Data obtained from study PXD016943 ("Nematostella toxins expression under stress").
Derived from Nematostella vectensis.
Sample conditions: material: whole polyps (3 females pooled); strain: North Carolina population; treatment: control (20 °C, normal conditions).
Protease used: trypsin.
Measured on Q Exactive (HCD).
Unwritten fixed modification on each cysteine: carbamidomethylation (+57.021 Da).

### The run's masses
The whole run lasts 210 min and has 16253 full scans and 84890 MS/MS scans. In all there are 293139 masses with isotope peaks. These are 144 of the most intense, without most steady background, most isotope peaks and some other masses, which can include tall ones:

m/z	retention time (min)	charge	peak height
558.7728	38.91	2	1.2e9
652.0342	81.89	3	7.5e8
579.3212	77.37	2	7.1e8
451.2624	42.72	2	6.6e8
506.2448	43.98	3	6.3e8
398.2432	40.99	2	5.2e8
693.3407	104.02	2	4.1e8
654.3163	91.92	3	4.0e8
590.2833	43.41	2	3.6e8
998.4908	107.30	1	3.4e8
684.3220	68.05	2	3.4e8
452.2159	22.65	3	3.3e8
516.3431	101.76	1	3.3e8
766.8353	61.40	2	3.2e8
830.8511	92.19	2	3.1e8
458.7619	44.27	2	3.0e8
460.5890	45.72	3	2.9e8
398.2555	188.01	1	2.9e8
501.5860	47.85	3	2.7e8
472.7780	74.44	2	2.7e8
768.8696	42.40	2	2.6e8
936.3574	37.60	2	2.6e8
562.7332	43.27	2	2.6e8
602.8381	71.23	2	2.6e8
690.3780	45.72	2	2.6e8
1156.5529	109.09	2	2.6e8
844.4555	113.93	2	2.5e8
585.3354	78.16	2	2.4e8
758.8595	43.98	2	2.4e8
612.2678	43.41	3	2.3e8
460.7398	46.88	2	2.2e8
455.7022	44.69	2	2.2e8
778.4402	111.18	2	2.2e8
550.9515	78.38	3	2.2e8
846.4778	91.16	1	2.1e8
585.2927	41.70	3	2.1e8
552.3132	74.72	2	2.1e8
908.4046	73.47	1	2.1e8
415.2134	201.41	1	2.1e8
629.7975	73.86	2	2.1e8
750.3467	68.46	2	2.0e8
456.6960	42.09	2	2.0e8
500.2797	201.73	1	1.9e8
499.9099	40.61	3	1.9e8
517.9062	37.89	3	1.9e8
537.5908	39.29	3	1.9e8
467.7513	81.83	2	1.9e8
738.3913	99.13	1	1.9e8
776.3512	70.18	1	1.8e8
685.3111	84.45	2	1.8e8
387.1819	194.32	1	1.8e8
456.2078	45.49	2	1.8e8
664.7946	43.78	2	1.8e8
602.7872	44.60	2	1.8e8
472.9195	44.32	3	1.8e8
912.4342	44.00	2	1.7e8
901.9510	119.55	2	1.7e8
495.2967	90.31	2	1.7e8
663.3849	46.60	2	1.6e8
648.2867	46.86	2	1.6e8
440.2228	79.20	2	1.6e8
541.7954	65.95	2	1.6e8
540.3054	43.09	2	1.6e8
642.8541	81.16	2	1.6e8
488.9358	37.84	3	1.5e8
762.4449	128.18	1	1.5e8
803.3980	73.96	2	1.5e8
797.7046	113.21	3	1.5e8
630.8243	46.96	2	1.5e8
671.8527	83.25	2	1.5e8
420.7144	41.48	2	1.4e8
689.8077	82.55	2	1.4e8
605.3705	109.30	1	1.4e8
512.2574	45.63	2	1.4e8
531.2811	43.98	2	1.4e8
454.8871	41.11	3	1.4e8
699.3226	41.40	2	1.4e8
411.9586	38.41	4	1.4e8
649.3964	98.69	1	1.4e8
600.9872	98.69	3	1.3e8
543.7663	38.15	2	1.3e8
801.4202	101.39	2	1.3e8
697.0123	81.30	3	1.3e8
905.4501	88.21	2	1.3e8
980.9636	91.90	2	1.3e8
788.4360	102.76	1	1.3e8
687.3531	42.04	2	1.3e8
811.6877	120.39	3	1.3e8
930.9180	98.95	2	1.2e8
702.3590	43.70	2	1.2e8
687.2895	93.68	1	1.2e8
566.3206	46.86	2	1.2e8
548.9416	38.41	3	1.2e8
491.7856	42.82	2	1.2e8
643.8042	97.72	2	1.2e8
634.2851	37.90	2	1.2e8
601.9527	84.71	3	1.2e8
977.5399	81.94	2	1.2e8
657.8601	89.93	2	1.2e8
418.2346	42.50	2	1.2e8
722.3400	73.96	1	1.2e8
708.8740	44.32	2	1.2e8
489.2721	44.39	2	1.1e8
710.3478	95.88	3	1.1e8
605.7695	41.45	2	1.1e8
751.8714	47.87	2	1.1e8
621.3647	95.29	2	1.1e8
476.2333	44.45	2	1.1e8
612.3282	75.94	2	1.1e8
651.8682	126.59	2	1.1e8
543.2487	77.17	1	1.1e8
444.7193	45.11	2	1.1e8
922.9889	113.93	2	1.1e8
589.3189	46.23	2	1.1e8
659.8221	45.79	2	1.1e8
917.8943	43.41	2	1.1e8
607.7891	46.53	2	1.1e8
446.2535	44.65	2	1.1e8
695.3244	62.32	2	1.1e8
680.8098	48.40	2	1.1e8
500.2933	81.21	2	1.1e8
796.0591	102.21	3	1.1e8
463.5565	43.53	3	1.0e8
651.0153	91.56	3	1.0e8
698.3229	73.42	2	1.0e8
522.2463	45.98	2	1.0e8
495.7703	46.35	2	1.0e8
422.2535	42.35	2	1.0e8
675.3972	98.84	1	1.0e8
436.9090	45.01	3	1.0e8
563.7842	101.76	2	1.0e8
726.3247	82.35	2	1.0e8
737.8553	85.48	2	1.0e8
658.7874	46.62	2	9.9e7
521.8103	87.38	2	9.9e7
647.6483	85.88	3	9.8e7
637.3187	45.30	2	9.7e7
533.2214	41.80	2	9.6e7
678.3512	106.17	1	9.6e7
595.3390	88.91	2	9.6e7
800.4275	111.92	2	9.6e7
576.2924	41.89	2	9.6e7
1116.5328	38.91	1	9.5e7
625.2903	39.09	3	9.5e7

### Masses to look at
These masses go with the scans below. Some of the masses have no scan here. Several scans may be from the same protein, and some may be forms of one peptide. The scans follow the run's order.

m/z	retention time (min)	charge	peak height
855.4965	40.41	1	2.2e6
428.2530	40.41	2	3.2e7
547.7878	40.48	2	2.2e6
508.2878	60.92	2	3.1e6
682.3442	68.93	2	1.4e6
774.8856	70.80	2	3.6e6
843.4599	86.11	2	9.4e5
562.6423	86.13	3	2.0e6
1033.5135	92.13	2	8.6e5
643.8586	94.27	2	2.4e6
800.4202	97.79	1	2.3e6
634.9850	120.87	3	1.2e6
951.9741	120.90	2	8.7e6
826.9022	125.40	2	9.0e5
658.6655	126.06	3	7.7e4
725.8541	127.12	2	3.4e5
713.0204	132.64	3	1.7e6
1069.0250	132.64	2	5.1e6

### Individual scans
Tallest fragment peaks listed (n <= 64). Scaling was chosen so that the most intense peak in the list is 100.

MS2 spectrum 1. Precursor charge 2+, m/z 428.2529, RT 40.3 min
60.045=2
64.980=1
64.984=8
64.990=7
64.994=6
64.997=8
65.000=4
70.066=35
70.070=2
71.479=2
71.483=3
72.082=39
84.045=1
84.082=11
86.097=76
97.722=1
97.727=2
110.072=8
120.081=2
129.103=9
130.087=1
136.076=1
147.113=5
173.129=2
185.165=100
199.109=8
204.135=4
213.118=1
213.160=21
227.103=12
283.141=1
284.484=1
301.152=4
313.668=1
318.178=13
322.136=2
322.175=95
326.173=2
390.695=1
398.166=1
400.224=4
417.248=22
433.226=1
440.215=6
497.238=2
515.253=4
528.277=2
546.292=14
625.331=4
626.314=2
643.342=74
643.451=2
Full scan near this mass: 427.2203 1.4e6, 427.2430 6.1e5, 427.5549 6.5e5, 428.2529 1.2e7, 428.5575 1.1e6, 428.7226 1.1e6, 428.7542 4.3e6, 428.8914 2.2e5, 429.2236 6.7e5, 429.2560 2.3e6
First choice: VIPEVNGK
Chance of being right: 99%
Peak annotations: immonium P 70.066 | immonium V 72.082 | immonium E-H2O 84.045 | immonium K-NH3 84.082 | immonium L/I 86.097 | y1-H2O 129.103 | y1-NH3 130.087 | y1 147.113 | a2 185.165 | internal-PE-CO 199.109 | y2 204.135 | b2 213.160 | internal-PE 227.103 | y3-NH3 301.152 | y3 318.178 | y6^2 322.175 | internal-PEV 326.173 | y4-NH3 400.224 | y4 417.248 | internal-PEVN 440.215 | internal-PEVNG 497.238 | y5-H2O 528.277 | y5 546.292 | y6-H2O 625.331 | y6-NH3 626.314 | y6 643.342

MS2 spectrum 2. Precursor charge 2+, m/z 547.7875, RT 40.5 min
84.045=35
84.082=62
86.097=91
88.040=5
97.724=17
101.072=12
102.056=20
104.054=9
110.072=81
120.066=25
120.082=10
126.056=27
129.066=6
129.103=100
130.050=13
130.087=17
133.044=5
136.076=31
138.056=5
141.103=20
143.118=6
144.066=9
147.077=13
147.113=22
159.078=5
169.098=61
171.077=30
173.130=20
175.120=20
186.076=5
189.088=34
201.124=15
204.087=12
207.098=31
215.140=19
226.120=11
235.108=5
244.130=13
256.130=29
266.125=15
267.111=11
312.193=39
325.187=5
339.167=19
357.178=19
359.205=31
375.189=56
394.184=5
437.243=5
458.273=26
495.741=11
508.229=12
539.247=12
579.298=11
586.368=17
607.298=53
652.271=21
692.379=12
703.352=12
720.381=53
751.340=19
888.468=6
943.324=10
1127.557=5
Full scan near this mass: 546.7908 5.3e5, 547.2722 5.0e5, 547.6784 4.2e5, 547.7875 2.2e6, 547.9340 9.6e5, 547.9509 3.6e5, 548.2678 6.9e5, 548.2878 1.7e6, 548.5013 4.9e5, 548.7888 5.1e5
First choice: GAHQNVIPAST
Chance of being right: 99%
Peak annotations: immonium Q-NH3 84.045 | immonium L/I 86.097 | a2 101.072 | y1-H2O 102.056 | immonium H 110.072 | y1 120.066 | b2 129.066 | y2-H2O 189.088 | y2 207.098 | internal-PAS 256.130 | b3 266.125 | y4-H2O 357.178 | y4 375.189 | b4 394.184 | b5 508.229 | a6 579.298 | b6 607.298 | b7-NH3 703.352 | b7 720.381 | b9 888.468

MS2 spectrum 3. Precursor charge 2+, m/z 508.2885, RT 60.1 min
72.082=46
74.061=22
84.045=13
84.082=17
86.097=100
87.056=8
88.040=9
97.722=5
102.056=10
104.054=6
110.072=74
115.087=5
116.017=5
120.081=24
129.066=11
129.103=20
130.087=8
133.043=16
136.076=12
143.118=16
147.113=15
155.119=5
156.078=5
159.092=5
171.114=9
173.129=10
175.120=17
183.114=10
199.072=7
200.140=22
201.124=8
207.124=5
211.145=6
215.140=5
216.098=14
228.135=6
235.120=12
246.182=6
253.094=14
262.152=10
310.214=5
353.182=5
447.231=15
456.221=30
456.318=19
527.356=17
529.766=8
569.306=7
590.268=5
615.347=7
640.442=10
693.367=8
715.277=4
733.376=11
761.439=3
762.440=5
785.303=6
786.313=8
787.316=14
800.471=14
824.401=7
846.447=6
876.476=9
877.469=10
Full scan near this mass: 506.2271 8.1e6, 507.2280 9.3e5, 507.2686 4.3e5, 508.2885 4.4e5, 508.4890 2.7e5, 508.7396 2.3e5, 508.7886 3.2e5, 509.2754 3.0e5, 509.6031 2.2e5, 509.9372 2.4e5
First choice: TNCLAPLVK
Chance of being right: 99%
Peak annotations: immonium V 72.082 | a1 74.061 | immonium K-NH3 84.082 | immonium L/I 86.097 | immonium N 87.056 | y1-H2O 129.103 | y1-NH3 130.087 | immonium C(cam) 133.043 | y1 147.113 | b2-NH3 199.072 | b2 216.098 | y2 246.182 | internal-PLV 310.214 | y4 456.318 | y5 527.356 | y6 640.442 | y7 800.471

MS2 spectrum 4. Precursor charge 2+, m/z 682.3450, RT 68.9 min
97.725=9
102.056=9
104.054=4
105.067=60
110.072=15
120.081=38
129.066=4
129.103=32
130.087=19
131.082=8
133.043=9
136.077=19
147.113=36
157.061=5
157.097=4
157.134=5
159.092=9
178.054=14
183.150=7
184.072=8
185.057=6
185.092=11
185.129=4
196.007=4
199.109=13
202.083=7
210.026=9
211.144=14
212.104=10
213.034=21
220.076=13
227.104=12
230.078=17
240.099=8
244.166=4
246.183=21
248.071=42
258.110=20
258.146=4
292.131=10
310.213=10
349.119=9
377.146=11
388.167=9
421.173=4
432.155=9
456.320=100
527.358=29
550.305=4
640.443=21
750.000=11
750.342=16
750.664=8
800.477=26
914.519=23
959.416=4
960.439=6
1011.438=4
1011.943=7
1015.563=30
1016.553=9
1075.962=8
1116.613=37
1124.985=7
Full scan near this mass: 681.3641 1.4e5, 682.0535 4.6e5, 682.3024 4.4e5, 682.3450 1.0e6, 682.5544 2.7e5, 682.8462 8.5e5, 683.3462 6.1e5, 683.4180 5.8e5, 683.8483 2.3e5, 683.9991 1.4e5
Relative to scan 3, the neutral mass is about 348.11 Da heavier. The peaks in common include that scan's y1, y2, y4, y5, y6 and y7.
First choice: SCTTNCLAPLVK
Chance of being right: 99%
Peak annotations: y1-H2O 129.103 | y1-NH3 130.087 | immonium C(cam) 133.043 | y1 147.113 | internal-LA-CO 157.134 | internal-PL-CO 183.150 | internal-LA 185.129 | internal-PL 211.144 | a2 220.076 | y2 246.183 | b2 248.071 | internal-PLV 310.213 | b3 349.119 | internal-NCL 388.167 | b4-H2O 432.155 | y4 456.320 | y5 527.358 | y6 640.443 | y7 800.477 | y8 914.519 | y9 1015.563 | y10 1116.613

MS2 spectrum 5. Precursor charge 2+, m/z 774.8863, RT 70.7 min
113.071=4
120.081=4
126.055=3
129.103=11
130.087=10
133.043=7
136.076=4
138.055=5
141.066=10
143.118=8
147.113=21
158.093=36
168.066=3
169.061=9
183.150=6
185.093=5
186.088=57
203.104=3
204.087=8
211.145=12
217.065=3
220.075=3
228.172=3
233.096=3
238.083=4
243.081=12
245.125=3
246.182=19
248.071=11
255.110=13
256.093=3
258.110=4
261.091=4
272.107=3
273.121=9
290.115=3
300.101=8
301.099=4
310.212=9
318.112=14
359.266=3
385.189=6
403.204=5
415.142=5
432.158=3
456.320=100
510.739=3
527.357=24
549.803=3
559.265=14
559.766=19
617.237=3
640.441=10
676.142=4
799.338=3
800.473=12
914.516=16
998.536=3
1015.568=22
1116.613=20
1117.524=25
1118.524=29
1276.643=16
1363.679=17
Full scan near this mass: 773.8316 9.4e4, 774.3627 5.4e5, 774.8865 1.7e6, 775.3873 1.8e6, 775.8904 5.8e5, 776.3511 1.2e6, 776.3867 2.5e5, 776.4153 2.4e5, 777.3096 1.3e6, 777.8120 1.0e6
Relative to scan 4, this peptide measures about 185.08 Da heavier. Recurring here: scan 4's y2, y4, y5, y6, y7, y8, y9 and y10.
First choice: NASCTTNCLAPLVK
Chance of being right: 99%
Peak annotations: y1-H2O 129.103 | y1-NH3 130.087 | immonium C(cam) 133.043 | y1 147.113 | a2 158.093 | b2-NH3 169.061 | internal-PL-CO 183.150 | internal-TT-H2O 185.093 | b2 186.088 | internal-TT 203.104 | internal-PL 211.145 | internal-SC-CO 220.075 | y2-H2O 228.172 | a3 245.125 | y2 246.182 | internal-SC 248.071 | b3-H2O 255.110 | b3-NH3 256.093 | b3 273.121 | internal-PLV 310.212 | y3 359.266 | b4-H2O 415.142 | y4 456.320 | y5 527.357 | y10-H2O^2 549.803 | b6-H2O 617.237 | y6 640.441 | y7 800.473 | y8 914.516 | y9-NH3 998.536 | y9 1015.568 | y10 1116.613 | y11 1276.643 | y12 1363.679

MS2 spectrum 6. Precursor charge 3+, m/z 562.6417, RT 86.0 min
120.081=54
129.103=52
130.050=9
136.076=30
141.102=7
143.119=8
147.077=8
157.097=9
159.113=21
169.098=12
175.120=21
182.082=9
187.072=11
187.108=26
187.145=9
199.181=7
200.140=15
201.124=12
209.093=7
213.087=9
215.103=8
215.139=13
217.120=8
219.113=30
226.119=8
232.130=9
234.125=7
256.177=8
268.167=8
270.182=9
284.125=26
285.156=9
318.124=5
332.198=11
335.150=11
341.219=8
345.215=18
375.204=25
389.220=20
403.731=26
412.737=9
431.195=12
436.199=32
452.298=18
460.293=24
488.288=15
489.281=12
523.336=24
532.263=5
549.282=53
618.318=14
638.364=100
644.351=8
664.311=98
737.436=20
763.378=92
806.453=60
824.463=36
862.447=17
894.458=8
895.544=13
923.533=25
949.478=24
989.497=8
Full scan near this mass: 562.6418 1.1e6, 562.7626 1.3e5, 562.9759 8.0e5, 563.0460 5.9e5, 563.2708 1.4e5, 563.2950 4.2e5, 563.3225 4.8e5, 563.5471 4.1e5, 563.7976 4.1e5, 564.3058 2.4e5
First choice: RVPVADVSVVDLTCR
Chance of being right: 99%
Peak annotations: internal-VS-CO 159.113 | internal-VS-H2O 169.098 | y1 175.120 | internal-AD 187.072 | internal-VS 187.108 | internal-LT-CO 187.145 | internal-DV 215.103 | internal-LT 215.139 | b2 256.177 | internal-PVA 268.167 | y2-NH3 318.124 | y2 335.150 | b8-H2O^2 403.731 | b8^2 412.737 | y3 436.199 | b4 452.298 | b5 523.336 | y4 549.282 | b6 638.364 | y5 664.311 | b7 737.436 | y6 763.378 | b8-H2O 806.453 | b8 824.463 | y7 862.447 | a9 895.544 | b9 923.533 | y8 949.478

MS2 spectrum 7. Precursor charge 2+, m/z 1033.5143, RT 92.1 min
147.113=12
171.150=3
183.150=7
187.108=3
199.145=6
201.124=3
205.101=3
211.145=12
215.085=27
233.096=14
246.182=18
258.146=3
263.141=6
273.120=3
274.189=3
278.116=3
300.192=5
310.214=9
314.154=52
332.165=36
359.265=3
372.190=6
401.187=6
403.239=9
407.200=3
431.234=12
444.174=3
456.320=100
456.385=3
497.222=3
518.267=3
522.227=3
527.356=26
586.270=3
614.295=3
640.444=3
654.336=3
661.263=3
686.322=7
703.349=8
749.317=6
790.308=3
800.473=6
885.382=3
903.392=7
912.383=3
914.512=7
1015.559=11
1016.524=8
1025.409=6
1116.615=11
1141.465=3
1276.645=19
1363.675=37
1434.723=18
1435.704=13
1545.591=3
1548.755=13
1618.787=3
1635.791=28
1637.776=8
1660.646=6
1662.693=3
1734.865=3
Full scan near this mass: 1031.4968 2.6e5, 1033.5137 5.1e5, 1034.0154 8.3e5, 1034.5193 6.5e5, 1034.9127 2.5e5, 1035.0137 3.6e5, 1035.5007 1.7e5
Compared with scan 5, this peptide measures about 517.26 Da heavier. Recurring here: that scan's y5, y6, y7, y8, y9, y10, y11 and y12. Shifted by that mass: that scan's b2 to 703.349 (b7 here).
First choice: MTVVSNASCTTNCLAPLVK
Chance of being right: 99%
Peak annotations: y1 147.113 | internal-VV-CO 171.150 | internal-PL-CO 183.150 | internal-VS 187.108 | internal-VV 199.145 | internal-TV 201.124 | a2 205.101 | internal-PL 211.145 | b2-H2O 215.085 | b2 233.096 | y2 246.182 | internal-SNA 273.120 | internal-TVV 300.192 | internal-PLV 310.214 | b3-H2O 314.154 | b3 332.165 | y3 359.265 | internal-VSNA 372.190 | a4 403.239 | b4 431.234 | y4 456.320 | b5 518.267 | y5 527.356 | b6-H2O 614.295 | y6 640.444 | b7-NH3 686.322 | b7 703.349 | y7 800.473 | y8 914.512 | y9 1015.559 | y10 1116.615 | y11 1276.645 | y12 1363.675 | y13 1434.723 | y14 1548.755 | y15 1635.791 | y16 1734.865

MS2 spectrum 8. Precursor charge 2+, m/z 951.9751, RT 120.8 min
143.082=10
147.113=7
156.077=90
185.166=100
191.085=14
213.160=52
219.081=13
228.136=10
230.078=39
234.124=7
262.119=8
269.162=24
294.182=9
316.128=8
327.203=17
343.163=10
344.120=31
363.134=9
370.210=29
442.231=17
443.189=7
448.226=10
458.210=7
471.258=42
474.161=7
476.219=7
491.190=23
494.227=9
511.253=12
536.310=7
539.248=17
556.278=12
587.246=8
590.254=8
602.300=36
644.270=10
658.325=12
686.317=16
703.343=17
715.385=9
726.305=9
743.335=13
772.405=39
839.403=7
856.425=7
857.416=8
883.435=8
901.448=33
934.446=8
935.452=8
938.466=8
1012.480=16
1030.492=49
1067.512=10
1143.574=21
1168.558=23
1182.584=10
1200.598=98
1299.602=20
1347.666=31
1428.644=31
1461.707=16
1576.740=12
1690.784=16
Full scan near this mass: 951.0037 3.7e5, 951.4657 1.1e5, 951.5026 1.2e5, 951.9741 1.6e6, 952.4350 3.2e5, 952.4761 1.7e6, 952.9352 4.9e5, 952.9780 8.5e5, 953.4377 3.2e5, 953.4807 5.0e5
First choice: VINDNFGLEEGLMTTIH
Chance of being right: 99%
Peak annotations: y1 156.077 | a2 185.166 | b2 213.160 | internal-IN 228.136 | internal-ND 230.078 | internal-NF-CO 234.124 | internal-NF 262.119 | y2 269.162 | b3 327.203 | internal-IND 343.163 | internal-NDN 344.120 | y3 370.210 | b4 442.231 | y4 471.258 | internal-NDNF 491.190 | b5-NH3 539.248 | b5 556.278 | y5 602.300 | b6-NH3 686.317 | b6 703.343 | y6 715.385 | b7-NH3 743.335 | y7 772.405 | b8-NH3 856.425 | y8-H2O 883.435 | y8 901.448 | y9-H2O 1012.480 | y9 1030.492 | y10 1143.574 | y11-H2O 1182.584 | y11 1200.598 | y12 1347.666 | y13 1461.707 | y14 1576.740 | y15 1690.784

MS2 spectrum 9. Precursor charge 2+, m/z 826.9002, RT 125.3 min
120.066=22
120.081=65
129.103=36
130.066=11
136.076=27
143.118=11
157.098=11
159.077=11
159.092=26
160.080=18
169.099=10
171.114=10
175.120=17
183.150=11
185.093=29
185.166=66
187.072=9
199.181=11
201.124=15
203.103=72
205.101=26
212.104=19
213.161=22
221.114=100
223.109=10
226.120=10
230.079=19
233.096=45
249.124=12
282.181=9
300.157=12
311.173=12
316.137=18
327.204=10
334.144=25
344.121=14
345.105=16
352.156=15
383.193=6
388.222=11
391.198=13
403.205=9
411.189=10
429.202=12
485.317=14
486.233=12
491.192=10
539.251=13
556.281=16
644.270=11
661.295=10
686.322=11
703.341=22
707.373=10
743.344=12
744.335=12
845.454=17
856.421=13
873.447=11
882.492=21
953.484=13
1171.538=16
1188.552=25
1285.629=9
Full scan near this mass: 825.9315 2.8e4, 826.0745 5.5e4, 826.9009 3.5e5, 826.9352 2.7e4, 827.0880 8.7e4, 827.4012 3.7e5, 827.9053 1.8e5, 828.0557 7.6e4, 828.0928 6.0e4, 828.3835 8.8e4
Against scan 8, the neutral mass is about 250.15 Da lighter. The peaks in common include that scan's b2, b3, b5 and b6. Shifted by that mass: scan 8's y4 to 221.114 (y2 here), y5 to 352.156 (y3 here).
First choice: VINDNFGLEEGLMTT
Chance of being right: 99%
Peak annotations: y1 120.066 | immonium F 120.081 | internal-GL-CO 143.118 | internal-EG-CO 159.077 | internal-GL 171.114 | a2 185.166 | internal-EG 187.072 | y2-H2O 203.103 | internal-MT-CO 205.101 | b2 213.161 | y2 221.114 | internal-ND 230.079 | internal-MT 233.096 | internal-GLE 300.157 | b3 327.204 | y3-H2O 334.144 | internal-NDN 344.121 | y3 352.156 | internal-GLMT 403.205 | internal-GLEE 429.202 | internal-NDNF 491.192 | b5-NH3 539.251 | b5 556.281 | b6-NH3 686.322 | b6 703.341 | b7-NH3 743.344 | a8 845.454 | b8-NH3 856.421 | b8 873.447 | b11-NH3 1171.538 | b11 1188.552

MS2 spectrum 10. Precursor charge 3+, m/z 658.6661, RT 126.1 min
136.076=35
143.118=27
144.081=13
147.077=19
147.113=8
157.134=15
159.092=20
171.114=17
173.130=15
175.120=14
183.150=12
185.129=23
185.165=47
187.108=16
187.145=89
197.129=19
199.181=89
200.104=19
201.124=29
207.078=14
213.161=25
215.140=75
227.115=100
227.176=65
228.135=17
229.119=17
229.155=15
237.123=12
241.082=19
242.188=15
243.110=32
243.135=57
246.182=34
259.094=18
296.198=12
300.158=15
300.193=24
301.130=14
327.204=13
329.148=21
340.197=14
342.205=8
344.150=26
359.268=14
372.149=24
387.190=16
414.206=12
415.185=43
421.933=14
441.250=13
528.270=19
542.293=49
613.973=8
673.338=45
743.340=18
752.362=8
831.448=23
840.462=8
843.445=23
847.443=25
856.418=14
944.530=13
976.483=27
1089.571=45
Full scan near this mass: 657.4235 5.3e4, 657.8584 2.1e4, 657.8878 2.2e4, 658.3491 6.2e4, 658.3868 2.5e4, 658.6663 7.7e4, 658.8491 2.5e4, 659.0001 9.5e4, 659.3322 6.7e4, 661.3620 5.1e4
Relative to scan 8, this peptide measures about 71.04 Da heavier. Recurring here: scan 8's b2 and b3. Shifted by that mass: scan 8's y1 to 227.115 (y2 here), y2 to 340.197 (y3 here), y3 to 441.250 (y4 here), y4 to 542.293 (y5 here), y5 to 673.338 (y6 here).
First choice: VINDNFGLEEGLMTTIHA
Chance of being right: 90%
Peak annotations: a2 185.165 | b2 213.161 | y2 227.115 | internal-GLE 300.158 | b3 327.204 | y3 340.197 | y4 441.250 | y5 542.293 | y6 673.338 | b7-NH3 743.340 | y8 843.445 | b8-NH3 856.418

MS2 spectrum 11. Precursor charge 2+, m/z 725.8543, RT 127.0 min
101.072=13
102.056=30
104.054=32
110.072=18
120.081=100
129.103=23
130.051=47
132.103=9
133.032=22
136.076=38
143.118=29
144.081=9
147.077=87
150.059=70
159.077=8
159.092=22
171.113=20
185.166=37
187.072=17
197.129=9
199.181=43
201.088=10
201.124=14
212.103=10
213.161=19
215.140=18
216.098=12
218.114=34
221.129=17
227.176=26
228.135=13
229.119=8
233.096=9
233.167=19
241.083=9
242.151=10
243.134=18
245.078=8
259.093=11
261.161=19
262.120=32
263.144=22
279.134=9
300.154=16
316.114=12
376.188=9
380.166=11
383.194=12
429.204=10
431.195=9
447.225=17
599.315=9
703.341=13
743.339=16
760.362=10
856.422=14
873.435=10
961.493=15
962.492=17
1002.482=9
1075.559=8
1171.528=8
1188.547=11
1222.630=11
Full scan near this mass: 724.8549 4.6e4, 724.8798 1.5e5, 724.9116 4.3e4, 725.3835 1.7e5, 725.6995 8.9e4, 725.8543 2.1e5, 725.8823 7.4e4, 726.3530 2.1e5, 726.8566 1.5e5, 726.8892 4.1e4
Compared with scan 9, the neutral mass is about 202.09 Da lighter. Shared peaks include that scan's b2, b6, b8 and b11. Shifted by that mass: scan 9's y3 to 150.059 (y1 here).
First choice: VINDNFGLEEGLM
Chance of being right: 99%
Peak annotations: immonium E 102.056 | immonium M 104.054 | immonium F 120.081 | y1 150.059 | a2 185.166 | b2 213.161 | y2 263.144 | internal-GLE 300.154 | internal-EEG 316.114 | y4-H2O 431.195 | internal-FGLE 447.225 | b6 703.341 | b7-NH3 743.339 | b7 760.362 | b8-NH3 856.422 | b8 873.435 | b9 1002.482 | b11-NH3 1171.528 | b11 1188.547

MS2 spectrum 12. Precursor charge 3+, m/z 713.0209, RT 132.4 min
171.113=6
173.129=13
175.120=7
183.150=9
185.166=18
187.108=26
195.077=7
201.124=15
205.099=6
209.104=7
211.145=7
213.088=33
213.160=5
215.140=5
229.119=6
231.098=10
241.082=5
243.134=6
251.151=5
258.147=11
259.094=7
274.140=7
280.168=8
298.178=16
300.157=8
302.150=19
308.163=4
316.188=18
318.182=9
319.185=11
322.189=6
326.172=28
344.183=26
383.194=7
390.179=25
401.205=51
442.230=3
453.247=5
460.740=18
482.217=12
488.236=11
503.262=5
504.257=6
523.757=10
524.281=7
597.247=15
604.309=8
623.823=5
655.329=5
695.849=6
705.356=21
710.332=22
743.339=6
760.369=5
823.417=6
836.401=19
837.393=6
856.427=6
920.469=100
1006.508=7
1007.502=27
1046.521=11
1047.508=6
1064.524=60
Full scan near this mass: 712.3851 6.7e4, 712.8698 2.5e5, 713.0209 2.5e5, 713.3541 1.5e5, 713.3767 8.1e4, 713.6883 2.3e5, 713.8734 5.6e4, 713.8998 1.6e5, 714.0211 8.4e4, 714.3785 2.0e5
Against scan 10, this peptide measures about 163.06 Da heavier. The peaks in common include scan 10's b2. Shifted by that mass: that scan's y2 to 390.179 (y3 here), y3 to 503.262 (y4 here), y4 to 604.309 (y5 here), y5 to 705.356 (y6 here), y6 to 836.401 (y7 here).
First choice: VINDNFGLEEGLMTTIHAY
Chance of being right: 99%
Peak annotations: a2 185.166 | b2 213.160 | y6-H2O^2 344.183 | y3 390.179 | b4 442.230 | y4 503.262 | y5 604.309 | y6 705.356 | b7-NH3 743.339 | b7 760.369 | y7 836.401 | b8-NH3 856.427 | y9 1006.508

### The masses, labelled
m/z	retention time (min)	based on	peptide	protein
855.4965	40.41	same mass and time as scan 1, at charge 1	VIPEVNGK	Glyceraldehyde-3-phosphate dehydrogenase (A7S5Y2)
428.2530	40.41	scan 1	VIPEVNGK	Glyceraldehyde-3-phosphate dehydrogenase (A7S5Y2)
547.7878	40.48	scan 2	GAHQNVIPAST	Glyceraldehyde-3-phosphate dehydrogenase (A7S5Y2)
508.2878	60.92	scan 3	TNCLAPLVK	Glyceraldehyde-3-phosphate dehydrogenase (A7S5Y2)
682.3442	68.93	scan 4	SCTTNCLAPLVK	Glyceraldehyde-3-phosphate dehydrogenase (A7S5Y2)
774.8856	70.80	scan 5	NASCTTNCLAPLVK	Glyceraldehyde-3-phosphate dehydrogenase (A7S5Y2)
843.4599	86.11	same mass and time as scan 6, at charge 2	RVPVADVSVVDLTCR	Glyceraldehyde-3-phosphate dehydrogenase (A7S5Y2)
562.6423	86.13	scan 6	RVPVADVSVVDLTCR	Glyceraldehyde-3-phosphate dehydrogenase (A7S5Y2)
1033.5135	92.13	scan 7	MTVVSNASCTTNCLAPLVK	Glyceraldehyde-3-phosphate dehydrogenase (A7S5Y2)
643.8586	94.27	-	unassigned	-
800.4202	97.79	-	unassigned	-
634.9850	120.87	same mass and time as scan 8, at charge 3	VINDNFGLEEGLMTTIH	Glyceraldehyde-3-phosphate dehydrogenase (A7S5Y2)
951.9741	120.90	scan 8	VINDNFGLEEGLMTTIH	Glyceraldehyde-3-phosphate dehydrogenase (A7S5Y2)
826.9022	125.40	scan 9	VINDNFGLEEGLMTT	Glyceraldehyde-3-phosphate dehydrogenase (A7S5Y2)
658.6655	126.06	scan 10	VINDNFGLEEGLMTTIHA	Glyceraldehyde-3-phosphate dehydrogenase (A7S5Y2)
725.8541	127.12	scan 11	VINDNFGLEEGLM	Glyceraldehyde-3-phosphate dehydrogenase (A7S5Y2)
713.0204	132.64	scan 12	VINDNFGLEEGLMTTIHAY	Glyceraldehyde-3-phosphate dehydrogenase (A7S5Y2)
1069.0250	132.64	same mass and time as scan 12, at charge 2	VINDNFGLEEGLMTTIHAY	Glyceraldehyde-3-phosphate dehydrogenase (A7S5Y2)

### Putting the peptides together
- Scans 1, 2, 3, 4, 5, 6, 7, 8, 9, 10, 11 and 12: 12 peptides of Glyceraldehyde-3-phosphate dehydrogenase (NEMVEDRAFT_v1g243086, A7S5Y2). These scans cover residues 142-179, 199-209, 218-225 and 232-246 of its 334 residues.